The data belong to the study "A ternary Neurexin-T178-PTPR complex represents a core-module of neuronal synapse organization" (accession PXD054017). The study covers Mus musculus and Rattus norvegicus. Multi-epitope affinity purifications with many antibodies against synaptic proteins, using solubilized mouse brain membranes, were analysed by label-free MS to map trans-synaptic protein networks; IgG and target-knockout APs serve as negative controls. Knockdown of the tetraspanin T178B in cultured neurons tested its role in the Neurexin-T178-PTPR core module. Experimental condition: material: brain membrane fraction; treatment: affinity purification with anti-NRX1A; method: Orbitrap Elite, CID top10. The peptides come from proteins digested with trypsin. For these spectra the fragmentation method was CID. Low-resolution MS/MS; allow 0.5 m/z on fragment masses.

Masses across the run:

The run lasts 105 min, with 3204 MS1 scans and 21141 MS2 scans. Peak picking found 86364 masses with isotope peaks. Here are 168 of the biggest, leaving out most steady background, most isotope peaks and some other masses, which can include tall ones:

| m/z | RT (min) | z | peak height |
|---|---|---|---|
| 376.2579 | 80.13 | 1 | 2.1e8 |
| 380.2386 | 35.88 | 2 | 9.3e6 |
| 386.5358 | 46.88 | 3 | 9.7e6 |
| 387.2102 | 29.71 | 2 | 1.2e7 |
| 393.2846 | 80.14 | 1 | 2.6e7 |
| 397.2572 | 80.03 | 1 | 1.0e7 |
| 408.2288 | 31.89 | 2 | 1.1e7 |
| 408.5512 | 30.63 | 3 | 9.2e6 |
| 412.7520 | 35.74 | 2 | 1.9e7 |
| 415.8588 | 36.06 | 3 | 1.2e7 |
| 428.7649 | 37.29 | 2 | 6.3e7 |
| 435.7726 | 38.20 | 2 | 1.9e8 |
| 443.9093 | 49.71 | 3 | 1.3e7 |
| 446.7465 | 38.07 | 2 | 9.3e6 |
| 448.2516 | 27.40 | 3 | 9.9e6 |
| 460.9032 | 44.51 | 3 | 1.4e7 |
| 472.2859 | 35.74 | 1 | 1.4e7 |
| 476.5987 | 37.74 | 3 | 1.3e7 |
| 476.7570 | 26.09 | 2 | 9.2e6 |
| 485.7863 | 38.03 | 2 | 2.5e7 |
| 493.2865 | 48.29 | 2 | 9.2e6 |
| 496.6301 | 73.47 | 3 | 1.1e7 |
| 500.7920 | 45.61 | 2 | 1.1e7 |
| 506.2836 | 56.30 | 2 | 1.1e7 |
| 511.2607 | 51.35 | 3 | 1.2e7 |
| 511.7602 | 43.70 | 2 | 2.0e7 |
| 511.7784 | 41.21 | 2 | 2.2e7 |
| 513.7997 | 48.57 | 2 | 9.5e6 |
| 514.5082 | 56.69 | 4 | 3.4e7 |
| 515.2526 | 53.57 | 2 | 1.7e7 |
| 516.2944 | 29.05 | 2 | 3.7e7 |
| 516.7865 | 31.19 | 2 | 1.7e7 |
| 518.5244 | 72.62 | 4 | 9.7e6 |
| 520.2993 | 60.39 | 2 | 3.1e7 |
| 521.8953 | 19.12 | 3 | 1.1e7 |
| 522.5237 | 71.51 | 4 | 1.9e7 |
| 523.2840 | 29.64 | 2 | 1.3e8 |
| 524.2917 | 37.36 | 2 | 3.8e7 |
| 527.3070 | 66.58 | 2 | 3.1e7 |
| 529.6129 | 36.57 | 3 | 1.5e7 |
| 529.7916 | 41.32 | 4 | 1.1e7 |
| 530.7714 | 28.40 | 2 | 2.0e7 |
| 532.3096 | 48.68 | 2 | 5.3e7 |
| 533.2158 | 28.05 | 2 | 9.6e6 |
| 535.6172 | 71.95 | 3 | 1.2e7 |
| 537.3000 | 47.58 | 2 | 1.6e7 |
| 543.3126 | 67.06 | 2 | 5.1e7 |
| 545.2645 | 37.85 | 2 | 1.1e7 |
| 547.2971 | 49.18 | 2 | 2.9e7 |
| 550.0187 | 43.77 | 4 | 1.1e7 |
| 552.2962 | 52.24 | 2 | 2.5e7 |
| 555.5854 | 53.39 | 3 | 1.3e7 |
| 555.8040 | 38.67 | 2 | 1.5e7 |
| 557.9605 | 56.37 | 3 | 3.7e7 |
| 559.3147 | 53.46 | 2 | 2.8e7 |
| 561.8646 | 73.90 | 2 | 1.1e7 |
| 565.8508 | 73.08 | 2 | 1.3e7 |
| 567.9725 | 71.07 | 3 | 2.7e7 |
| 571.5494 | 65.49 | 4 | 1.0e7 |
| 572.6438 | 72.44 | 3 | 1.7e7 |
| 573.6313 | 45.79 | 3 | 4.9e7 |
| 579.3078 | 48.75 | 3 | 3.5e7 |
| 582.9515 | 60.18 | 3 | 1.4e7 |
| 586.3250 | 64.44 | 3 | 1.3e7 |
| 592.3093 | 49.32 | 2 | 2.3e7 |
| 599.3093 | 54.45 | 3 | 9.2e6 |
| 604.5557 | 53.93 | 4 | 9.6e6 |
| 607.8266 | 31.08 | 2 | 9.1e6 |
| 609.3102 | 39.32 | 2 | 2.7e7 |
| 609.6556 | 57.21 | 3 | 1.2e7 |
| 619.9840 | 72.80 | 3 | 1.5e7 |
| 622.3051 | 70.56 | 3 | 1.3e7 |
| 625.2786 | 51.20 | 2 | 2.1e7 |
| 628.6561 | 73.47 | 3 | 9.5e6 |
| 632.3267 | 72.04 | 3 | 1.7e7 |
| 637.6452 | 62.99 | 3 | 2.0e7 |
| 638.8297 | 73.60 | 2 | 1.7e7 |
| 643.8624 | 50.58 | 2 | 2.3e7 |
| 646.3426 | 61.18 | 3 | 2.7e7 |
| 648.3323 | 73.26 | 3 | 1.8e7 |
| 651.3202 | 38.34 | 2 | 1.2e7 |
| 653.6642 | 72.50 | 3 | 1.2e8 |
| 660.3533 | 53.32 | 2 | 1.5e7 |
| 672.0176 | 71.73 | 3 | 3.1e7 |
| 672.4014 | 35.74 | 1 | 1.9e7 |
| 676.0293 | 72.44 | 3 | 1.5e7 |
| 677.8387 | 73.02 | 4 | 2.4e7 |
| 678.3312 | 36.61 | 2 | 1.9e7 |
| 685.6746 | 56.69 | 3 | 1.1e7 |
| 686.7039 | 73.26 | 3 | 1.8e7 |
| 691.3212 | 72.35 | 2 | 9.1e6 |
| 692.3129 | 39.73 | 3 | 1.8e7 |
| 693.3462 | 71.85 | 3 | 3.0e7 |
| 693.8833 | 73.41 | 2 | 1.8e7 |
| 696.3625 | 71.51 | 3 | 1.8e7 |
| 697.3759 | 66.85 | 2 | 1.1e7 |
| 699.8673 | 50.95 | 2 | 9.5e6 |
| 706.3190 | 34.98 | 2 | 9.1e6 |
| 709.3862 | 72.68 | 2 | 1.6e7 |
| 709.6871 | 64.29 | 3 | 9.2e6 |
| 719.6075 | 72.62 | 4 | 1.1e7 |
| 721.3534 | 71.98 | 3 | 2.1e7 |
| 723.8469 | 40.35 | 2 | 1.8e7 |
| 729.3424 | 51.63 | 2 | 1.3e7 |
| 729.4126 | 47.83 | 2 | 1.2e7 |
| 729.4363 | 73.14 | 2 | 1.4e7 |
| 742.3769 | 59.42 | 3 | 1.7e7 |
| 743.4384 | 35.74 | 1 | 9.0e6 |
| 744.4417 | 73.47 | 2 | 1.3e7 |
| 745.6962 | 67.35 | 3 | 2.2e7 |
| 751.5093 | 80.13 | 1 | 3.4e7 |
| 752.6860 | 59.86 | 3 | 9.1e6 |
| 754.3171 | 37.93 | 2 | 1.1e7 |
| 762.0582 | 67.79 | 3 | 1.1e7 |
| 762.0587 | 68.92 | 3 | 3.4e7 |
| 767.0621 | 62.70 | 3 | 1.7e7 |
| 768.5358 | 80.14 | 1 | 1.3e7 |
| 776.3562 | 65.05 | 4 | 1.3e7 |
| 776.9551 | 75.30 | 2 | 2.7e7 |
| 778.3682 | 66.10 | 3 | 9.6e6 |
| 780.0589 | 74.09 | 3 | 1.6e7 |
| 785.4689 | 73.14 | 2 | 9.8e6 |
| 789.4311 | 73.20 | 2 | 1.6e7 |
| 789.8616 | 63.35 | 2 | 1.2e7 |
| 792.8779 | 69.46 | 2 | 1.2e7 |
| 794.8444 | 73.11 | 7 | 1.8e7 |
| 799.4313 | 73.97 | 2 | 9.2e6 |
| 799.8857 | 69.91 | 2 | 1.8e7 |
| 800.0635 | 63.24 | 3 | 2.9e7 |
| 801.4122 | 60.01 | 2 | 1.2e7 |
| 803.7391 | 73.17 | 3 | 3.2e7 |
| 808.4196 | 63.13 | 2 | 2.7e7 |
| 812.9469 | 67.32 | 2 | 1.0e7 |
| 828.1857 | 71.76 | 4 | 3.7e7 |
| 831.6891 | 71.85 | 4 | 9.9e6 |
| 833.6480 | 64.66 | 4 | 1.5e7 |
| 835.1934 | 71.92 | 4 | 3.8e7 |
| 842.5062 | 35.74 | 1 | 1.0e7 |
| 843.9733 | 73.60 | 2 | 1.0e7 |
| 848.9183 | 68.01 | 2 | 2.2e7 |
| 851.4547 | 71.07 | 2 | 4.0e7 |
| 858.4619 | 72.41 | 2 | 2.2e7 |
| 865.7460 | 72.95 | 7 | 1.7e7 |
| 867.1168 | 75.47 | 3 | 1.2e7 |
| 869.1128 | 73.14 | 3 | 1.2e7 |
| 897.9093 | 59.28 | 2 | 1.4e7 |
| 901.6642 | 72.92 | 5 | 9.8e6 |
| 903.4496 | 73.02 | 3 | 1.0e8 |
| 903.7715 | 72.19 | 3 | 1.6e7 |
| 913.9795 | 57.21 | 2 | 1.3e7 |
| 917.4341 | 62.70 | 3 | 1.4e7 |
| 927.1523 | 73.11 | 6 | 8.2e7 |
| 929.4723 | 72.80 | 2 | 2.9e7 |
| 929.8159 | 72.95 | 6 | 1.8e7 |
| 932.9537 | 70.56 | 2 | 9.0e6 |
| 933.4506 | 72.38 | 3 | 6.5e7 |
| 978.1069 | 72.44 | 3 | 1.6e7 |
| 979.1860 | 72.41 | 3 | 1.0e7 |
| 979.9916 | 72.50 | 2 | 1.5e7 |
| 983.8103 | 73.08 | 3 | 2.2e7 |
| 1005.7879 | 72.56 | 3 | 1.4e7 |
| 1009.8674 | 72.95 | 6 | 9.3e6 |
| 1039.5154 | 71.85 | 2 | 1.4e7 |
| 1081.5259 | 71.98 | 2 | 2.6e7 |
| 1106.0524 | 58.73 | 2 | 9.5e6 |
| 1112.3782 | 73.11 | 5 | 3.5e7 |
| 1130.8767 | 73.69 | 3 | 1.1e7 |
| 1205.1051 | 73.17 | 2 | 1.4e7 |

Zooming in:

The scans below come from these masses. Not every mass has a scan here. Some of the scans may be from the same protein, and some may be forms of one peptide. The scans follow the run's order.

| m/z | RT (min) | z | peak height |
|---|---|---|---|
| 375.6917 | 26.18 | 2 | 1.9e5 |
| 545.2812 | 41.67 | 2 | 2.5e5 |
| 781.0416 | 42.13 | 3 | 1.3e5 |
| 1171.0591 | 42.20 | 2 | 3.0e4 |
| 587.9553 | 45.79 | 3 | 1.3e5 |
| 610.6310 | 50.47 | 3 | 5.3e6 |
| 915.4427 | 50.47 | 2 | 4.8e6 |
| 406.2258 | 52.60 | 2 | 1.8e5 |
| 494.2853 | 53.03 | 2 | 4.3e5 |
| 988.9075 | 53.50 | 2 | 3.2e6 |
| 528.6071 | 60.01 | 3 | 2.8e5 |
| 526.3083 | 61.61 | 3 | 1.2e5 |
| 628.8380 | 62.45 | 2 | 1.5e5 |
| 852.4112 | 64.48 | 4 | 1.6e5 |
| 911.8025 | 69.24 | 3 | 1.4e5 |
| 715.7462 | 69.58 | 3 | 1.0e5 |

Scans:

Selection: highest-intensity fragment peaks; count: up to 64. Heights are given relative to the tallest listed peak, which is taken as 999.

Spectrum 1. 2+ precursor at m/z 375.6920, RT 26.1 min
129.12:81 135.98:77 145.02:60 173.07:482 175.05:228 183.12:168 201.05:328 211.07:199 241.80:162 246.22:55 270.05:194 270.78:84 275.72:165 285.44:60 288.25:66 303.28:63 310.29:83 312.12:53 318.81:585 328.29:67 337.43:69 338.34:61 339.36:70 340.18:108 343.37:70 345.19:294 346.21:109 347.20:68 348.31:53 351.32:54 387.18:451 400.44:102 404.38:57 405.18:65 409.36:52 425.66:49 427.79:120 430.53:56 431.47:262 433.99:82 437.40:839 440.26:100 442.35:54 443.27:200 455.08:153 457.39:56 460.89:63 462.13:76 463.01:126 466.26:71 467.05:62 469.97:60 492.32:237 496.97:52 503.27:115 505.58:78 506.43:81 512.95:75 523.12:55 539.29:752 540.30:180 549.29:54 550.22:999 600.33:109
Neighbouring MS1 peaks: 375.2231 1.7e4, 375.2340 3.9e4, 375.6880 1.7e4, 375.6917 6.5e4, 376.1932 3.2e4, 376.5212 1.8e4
Sequence: unassigned

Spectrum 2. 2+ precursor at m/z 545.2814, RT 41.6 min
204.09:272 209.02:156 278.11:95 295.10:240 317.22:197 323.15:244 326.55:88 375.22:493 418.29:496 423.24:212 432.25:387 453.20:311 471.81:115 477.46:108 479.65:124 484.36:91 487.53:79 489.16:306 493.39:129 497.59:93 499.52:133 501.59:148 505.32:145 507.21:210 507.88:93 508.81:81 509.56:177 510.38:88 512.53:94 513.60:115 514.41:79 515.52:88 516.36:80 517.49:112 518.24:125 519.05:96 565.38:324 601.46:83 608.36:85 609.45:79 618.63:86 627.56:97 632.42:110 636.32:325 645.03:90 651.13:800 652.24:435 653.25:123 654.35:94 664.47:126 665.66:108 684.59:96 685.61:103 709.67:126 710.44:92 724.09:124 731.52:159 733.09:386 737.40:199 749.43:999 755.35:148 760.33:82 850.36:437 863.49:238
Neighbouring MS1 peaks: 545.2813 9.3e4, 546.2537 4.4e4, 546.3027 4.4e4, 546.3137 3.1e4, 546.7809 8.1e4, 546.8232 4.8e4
Sequence: EPGGPSFTIGK
Probability: 99%
Fragment assignments:
204.09 y(2)
317.22 y(3)
418.29 y(4)
565.38 y(5)
749.43 y(7)
375.22 y(7)(2+)
863.49 y(9)
432.25 y(9)(2+)
209.02 b(2)-H2O
323.15 b(4)-H2O
507.21 b(6)-H2O
755.35 b(8)-H2O

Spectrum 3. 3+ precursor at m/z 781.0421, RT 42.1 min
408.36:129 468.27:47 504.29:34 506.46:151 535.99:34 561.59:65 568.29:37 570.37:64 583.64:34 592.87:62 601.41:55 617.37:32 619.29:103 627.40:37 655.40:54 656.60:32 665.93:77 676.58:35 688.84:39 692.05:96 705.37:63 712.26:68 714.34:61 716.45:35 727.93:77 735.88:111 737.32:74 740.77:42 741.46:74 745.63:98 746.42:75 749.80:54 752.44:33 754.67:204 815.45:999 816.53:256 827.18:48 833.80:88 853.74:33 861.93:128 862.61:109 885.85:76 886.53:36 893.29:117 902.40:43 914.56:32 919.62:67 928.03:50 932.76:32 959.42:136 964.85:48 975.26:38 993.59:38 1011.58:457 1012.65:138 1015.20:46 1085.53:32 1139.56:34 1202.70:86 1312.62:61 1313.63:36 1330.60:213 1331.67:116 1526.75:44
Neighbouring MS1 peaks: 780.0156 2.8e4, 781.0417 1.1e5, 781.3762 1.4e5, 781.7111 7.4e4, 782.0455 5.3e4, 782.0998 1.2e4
Sequence: STDSLDGPGEGSVQPVPTTGGPGTK
Probability: 90%
Fragment assignments:
617.37 y(7)
815.45 y(9)
408.36 y(9)(2+)
914.56 y(10)
1011.58 y(11)
506.46 y(11)(2+)
1139.56 y(12)
570.37 y(12)(2+)
692.05 y(15)(2+)
833.80 y(18)(2+)
861.93 y(19)(2+)
919.62 y(20)(2+)
504.29 b(5)
619.29 b(6)
959.42 b(10)
1202.70 b(13)
1330.60 b(14)
665.93 b(14)(2+)
714.34 b(15)(2+)
1526.75 b(16)
993.59 y(11)-H2O
1085.53 b(12)-H2O
592.87 b(13)-H2O(2+)
1312.62 b(14)-H2O
705.37 b(15)-H2O(2+)
816.53 y(9)+i
1012.65 y(11)+i
1313.63 b(14)-H2O+i
1331.67 b(14)+i

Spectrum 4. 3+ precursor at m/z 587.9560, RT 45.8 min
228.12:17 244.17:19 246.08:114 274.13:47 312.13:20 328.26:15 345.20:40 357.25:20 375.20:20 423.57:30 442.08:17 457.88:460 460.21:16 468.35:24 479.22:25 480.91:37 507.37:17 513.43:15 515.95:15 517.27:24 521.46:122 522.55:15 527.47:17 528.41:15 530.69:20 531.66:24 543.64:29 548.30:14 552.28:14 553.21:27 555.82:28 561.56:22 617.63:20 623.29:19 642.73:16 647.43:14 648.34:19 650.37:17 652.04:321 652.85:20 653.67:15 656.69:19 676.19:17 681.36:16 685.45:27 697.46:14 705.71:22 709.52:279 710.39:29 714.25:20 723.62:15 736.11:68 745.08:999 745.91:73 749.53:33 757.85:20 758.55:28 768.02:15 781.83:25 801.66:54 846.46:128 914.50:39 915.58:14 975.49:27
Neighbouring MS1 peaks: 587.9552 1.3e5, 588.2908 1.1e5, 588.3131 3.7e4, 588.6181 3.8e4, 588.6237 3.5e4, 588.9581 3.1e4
Sequence: C[+57.0215]LADGREPGGPSFTIGK
Probability: 99%
Fragment assignments:
749.53 y(7)
375.20 y(7)(2+)
480.91 y(10)(2+)
652.04 y(13)(2+)
709.52 y(14)(2+)
745.08 y(15)(2+)
801.66 y(16)(2+)
274.13 b(2)
345.20 b(3)
517.27 b(5)
555.82 b(11)(2+)
846.46 y(9)-NH3
246.08 a(2)

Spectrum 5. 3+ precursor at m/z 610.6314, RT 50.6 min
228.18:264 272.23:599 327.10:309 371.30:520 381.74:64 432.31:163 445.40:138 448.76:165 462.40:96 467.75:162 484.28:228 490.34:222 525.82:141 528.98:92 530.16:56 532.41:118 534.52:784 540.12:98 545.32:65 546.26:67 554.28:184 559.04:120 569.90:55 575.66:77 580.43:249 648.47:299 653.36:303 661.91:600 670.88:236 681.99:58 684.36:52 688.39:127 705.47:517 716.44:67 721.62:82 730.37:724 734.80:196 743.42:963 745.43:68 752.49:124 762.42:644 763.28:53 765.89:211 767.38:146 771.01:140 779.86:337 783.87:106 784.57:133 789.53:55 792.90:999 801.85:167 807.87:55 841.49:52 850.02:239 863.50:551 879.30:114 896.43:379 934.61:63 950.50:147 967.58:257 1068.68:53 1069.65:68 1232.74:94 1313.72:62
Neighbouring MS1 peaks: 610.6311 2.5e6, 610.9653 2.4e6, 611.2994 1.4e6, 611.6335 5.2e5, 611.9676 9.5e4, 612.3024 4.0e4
Sequence: INVYYNEATGGNYVPR
Probability: 99%
Fragment assignments:
272.23 y(2)
371.30 y(3)
648.47 y(5)
705.47 y(6)
762.42 y(7)
381.74 y(7)(2+)
863.50 y(8)
432.31 y(8)(2+)
934.61 y(9)
467.75 y(9)(2+)
532.41 y(10)(2+)
670.88 y(12)(2+)
752.49 y(13)(2+)
801.85 y(14)(2+)
228.18 b(2)
490.34 b(4)
653.36 b(5)
767.38 b(6)
896.43 b(7)
448.76 b(7)(2+)
967.58 b(8)
484.28 b(8)(2+)
1068.68 b(9)
730.37 b(13)(2+)
779.86 b(14)(2+)
688.39 y(6)-NH3
745.43 y(7)-NH3
580.43 y(11)-H2O(2+)
661.91 y(12)-H2O(2+)
743.42 y(13)-H2O(2+)
792.90 y(14)-H2O(2+)
850.02 y(15)-H2O(2+)
950.50 b(8)-NH3
525.82 b(9)-H2O(2+)
554.28 b(10)-H2O(2+)
721.62 b(13)-H2O(2+)
771.01 b(14)-H2O(2+)
534.52 y(4) or b(9)(2+)
763.28 y(7)+i

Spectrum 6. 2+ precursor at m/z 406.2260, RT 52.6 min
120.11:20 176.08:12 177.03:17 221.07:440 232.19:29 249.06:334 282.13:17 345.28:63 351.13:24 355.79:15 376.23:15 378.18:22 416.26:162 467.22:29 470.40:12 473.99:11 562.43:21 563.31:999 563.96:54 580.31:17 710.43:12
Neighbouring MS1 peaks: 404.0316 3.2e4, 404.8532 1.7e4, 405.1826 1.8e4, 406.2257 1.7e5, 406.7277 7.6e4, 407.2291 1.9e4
Sequence: TFFALGR
Probability: 99%
Fragment assignments:
232.19 y(2)
345.28 y(3)
416.26 y(4)
563.31 y(5)
249.06 b(2)
467.22 b(4)
580.31 b(5)
378.18 b(3)-H2O
562.43 b(5)-H2O
221.07 a(2)
120.11 imm(F)

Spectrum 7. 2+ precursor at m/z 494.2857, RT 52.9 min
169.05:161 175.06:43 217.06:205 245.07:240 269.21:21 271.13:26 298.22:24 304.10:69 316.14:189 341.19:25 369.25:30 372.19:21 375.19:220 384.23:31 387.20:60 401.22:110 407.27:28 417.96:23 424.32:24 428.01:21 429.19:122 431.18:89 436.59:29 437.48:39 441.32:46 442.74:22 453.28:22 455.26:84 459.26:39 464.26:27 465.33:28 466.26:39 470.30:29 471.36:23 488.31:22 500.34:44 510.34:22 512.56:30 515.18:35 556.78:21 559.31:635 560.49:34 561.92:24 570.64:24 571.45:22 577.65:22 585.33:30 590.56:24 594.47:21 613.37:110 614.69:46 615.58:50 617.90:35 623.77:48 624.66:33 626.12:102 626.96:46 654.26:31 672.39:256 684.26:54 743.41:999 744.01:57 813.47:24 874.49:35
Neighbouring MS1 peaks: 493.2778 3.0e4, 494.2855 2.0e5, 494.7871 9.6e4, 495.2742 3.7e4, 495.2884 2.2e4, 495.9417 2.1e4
Sequence: LMALALAER
Probability: 99%
Fragment assignments:
175.06 y(1)
304.10 y(2)
375.19 y(3)
488.31 y(4)
559.31 y(5)
672.39 y(6)
743.41 y(7)
874.49 y(8)
245.07 b(2)
316.14 b(3)
429.19 b(4)
500.34 b(5)
613.37 b(6)
813.47 b(8)
470.30 y(4)-H2O
298.22 b(3)-H2O
217.06 a(2)
401.22 a(4)
585.33 a(6)
560.49 y(5)+i

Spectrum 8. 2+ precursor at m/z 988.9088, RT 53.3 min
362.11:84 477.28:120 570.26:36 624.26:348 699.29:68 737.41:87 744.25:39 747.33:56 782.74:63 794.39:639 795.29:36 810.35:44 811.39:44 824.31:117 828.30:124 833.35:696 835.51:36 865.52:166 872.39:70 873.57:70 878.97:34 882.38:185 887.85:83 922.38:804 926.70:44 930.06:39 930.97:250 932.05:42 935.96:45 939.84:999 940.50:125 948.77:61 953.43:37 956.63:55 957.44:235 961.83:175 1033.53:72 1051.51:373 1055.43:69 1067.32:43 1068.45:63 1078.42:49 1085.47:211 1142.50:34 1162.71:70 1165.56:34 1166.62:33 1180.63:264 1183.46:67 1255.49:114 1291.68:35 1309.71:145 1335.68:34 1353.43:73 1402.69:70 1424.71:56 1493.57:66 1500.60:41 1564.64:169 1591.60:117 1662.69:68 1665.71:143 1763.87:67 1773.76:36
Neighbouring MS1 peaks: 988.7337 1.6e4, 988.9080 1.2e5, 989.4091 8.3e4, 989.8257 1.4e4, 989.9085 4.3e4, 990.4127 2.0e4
Sequence: unassigned

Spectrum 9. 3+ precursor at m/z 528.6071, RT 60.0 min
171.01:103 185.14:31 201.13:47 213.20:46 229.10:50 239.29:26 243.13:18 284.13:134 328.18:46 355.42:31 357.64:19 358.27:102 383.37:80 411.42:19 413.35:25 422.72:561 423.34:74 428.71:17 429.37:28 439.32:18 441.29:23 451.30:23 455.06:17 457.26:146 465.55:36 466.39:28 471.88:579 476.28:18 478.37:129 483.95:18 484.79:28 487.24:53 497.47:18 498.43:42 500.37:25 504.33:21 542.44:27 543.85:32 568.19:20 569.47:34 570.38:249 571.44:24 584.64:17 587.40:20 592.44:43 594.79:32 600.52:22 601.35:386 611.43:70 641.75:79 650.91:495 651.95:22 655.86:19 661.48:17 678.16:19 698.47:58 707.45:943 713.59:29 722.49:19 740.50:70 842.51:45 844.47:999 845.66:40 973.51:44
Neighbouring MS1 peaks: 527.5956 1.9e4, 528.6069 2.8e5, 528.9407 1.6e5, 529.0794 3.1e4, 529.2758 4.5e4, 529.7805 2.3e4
Sequence: AVLVDLEPGT[-18.0106]MDSVR
Probability: 15%
Alternatives: AVLVDLEPGTMD[-18.0106]SVR (10%); AVLVDLEPGTMDS[-18.0106]VR (10%); another sequence or form (65%)
Same sequence; the site is what is uncertain.
Fragment assignments, assuming the first:
476.28 y(4)
844.47 y(8)
422.72 y(8)(2+)
973.51 y(9)
487.24 y(9)(2+)
543.85 y(10)(2+)
601.35 y(11)(2+)
650.91 y(12)(2+)
707.45 y(13)(2+)
171.01 b(2)
284.13 b(3)
383.37 b(4)
498.43 b(5)
611.43 b(6)
740.50 b(7)
478.37 y(9)-H2O(2+)
845.66 y(8)+i

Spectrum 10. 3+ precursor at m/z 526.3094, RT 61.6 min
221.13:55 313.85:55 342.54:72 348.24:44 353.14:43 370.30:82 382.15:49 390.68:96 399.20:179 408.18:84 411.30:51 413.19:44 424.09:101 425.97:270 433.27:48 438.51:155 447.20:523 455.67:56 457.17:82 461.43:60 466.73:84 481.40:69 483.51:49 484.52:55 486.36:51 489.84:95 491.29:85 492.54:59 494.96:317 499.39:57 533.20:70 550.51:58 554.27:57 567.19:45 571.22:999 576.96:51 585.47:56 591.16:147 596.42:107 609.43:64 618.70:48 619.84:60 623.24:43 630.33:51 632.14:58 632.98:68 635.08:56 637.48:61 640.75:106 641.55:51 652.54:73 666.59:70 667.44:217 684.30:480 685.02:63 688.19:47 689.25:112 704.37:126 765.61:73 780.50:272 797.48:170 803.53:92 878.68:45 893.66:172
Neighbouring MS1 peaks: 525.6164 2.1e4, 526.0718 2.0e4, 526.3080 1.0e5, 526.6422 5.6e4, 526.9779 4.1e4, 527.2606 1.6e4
Sequence: KLQSPIILLYC[+57.0215]TK
Probability: 99%
Fragment assignments:
408.18 y(3)
571.22 y(4)
684.30 y(5)
797.48 y(6)
399.20 y(6)(2+)
370.30 b(3)
457.17 b(4)
667.44 b(6)
780.50 b(7)
893.66 b(8)
447.20 b(8)(2+)
585.47 b(10)(2+)
438.51 b(8)-H2O(2+)
494.96 b(9)-H2O(2+)

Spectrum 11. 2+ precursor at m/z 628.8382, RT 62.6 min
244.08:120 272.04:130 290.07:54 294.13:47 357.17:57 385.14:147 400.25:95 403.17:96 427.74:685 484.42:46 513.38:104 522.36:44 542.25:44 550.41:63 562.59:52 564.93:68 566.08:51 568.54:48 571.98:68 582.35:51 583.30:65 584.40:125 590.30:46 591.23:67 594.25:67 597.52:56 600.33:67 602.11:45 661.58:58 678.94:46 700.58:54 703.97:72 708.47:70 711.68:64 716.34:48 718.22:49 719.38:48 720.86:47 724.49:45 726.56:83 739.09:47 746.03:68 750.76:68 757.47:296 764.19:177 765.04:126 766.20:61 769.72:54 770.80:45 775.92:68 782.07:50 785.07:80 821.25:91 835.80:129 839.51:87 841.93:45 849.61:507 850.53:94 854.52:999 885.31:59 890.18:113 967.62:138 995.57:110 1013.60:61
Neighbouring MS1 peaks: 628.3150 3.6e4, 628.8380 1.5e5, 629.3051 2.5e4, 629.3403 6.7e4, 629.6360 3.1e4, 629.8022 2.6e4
Sequence: EC[+57.0215]LPPFLGVPK
Probability: 99%
Fragment assignments:
244.08 y(2)
400.25 y(4)
513.38 y(5)
757.47 y(7)
854.52 y(8)
427.74 y(8)(2+)
967.62 y(9)
290.07 b(2)
403.17 b(3)
1013.60 b(9)
272.04 b(2)-H2O
385.14 b(3)-H2O
839.51 b(7)-H2O
995.57 b(9)-H2O
716.34 a(6)

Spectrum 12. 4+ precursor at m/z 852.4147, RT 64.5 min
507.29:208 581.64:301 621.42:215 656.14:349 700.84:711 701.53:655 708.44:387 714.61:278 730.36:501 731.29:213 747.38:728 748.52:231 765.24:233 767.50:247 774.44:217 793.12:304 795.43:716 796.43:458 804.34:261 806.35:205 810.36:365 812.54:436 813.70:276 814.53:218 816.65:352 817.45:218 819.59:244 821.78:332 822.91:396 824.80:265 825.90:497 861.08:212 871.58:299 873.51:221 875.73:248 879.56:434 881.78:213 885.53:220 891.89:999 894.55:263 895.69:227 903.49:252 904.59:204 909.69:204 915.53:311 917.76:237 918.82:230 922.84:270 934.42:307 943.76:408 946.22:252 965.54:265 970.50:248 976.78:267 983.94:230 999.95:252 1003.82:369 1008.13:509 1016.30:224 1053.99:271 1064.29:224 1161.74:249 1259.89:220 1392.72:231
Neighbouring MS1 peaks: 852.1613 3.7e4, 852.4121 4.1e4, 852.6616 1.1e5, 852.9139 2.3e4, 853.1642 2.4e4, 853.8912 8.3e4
Sequence: AGNLYDISEDNSLQELDQPAAPVAVSSNASTTK at M+1
Probability: 50%
Alternatives: AGNLYDISEDNSLQELDQ[+0.9840]PAAPVAVSSNASTTK (35%); another sequence or form (15%)
Deamidation and a 13C precursor both add about 1 Da.
Fragment assignments, assuming the first:
507.29 y(5)
621.42 y(6)
708.44 y(7)
795.43 y(8)
894.55 y(9)
965.54 y(10)
1161.74 y(12)
581.64 y(12)(2+)
765.24 y(16)(2+)
822.91 y(17)(2+)
943.76 y(19)(2+)
1064.29 y(21)(2+)
747.38 b(7)
1392.72 b(13)
1003.82 b(18)(2+)
748.52 b(7)+i
796.43 y(8)+i

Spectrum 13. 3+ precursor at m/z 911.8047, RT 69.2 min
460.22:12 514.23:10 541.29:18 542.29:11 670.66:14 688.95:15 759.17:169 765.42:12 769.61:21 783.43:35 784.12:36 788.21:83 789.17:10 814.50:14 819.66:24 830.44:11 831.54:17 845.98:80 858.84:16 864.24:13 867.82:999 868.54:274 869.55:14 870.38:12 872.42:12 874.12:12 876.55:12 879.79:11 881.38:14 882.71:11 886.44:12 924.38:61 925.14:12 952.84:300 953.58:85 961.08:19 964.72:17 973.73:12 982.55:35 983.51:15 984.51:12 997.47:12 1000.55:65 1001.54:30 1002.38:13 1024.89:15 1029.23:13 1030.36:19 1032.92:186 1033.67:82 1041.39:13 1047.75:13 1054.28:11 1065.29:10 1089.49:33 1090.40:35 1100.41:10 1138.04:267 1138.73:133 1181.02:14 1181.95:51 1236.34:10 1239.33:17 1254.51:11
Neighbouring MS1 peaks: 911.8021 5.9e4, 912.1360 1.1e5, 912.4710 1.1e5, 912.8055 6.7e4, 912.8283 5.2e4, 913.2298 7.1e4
Sequence: ADADSPLC[+57.0215]GIPAPQGISSLTSAVPRPR
Probability: 90%
Fragment assignments:
783.43 y(15)(2+)
867.82 y(17)(2+)
924.38 y(18)(2+)
952.84 y(19)(2+)
1032.92 y(20)(2+)
1089.49 y(21)(2+)
1138.04 y(22)(2+)
759.17 y(22)(3+)
788.21 y(23)(3+)
1000.55 b(10)
982.55 b(10)-H2O
983.51 b(10)-H2O+i
1001.54 b(10)+i

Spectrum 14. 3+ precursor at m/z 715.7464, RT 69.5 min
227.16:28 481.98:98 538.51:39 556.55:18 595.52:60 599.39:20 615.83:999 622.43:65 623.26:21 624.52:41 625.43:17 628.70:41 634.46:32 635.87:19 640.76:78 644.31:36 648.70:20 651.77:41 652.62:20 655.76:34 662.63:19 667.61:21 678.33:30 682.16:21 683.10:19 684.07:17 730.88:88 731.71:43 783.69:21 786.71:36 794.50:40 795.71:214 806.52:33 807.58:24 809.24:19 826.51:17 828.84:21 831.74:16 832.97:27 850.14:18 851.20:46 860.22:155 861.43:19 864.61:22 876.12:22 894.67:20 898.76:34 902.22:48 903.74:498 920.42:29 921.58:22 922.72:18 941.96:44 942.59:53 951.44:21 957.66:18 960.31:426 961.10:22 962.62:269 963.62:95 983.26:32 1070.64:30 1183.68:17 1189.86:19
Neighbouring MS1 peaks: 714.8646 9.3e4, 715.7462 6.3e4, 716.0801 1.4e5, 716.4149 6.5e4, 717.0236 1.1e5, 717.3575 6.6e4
Sequence: LLLSEEASLNIPAVAAAHVVK
Probability: 99%
Fragment assignments:
624.52 y(6)
794.50 y(8)
962.62 y(10)
481.98 y(10)(2+)
595.52 y(12)(2+)
730.88 y(15)(2+)
795.71 y(16)(2+)
860.22 y(17)(2+)
903.74 y(18)(2+)
960.31 y(19)(2+)
227.16 b(2)
1070.64 b(10)
1183.68 b(11)
625.43 y(6)+i
963.62 y(10)+i

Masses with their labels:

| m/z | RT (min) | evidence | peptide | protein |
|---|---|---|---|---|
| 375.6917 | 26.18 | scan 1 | unlabelled | - |
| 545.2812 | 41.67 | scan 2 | EPGGPSFTIGK | Grin2b |
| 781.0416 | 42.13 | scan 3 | STDSLDGPGEGSVQPVPTTGGPGTK | Arhgap33 |
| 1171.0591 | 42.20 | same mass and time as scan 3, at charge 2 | STDSLDGPGEGSVQPVPTTGGPGTK | Arhgap33 |
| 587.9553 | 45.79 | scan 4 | C[+57.0215]LADGREPGGPSFTIGK | Grin2b |
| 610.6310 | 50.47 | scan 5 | INVYYNEATGGNYVPR | Tubb4a |
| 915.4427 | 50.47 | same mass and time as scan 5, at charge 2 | INVYYNEATGGNYVPR | Tubb4a |
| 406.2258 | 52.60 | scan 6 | TFFALGR | Arhgap33 |
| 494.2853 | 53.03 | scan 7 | LMALALAER | Arhgap33 |
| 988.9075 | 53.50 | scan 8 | unlabelled | - |
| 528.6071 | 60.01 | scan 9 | AVLVDLEPGT[-18.0106]MDSVR (only a guess) | Tubb4a (or a close relative), if the peptide is right |
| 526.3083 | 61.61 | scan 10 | KLQSPIILLYC[+57.0215]TK | Grin2b |
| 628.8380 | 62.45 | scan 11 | EC[+57.0215]LPPFLGVPK | Arhgap33 |
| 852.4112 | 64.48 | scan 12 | AGNLYDISEDNSLQELDQPAAPVAVSSNASTTK at M+1 (uncertain) | Grin2b |
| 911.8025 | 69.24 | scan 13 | ADADSPLC[+57.0215]GIPAPQGISSLTSAVPRPR | Arhgap33 |
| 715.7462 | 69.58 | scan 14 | LLLSEEASLNIPAVAAAHVVK | Arhgap33 |

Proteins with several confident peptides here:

- Scans 2, 4, 10 and 12: 4 peptides of Glutamate receptor ionotropic, NMDA 2B (Grin2b, Q01097). These scans cover residues 222-234, 588-604 and 1248-1280 of its 1482 residues.
- Scans 3, 6, 7, 11, 13 and 14: 6 peptides of Rho GTPase-activating protein 33 (Arhgap33, Q80YF9). These scans cover residues 29-53, 199-219, 280-306, 617-623, 919-927 and 1058-1068 of its 1305 residues.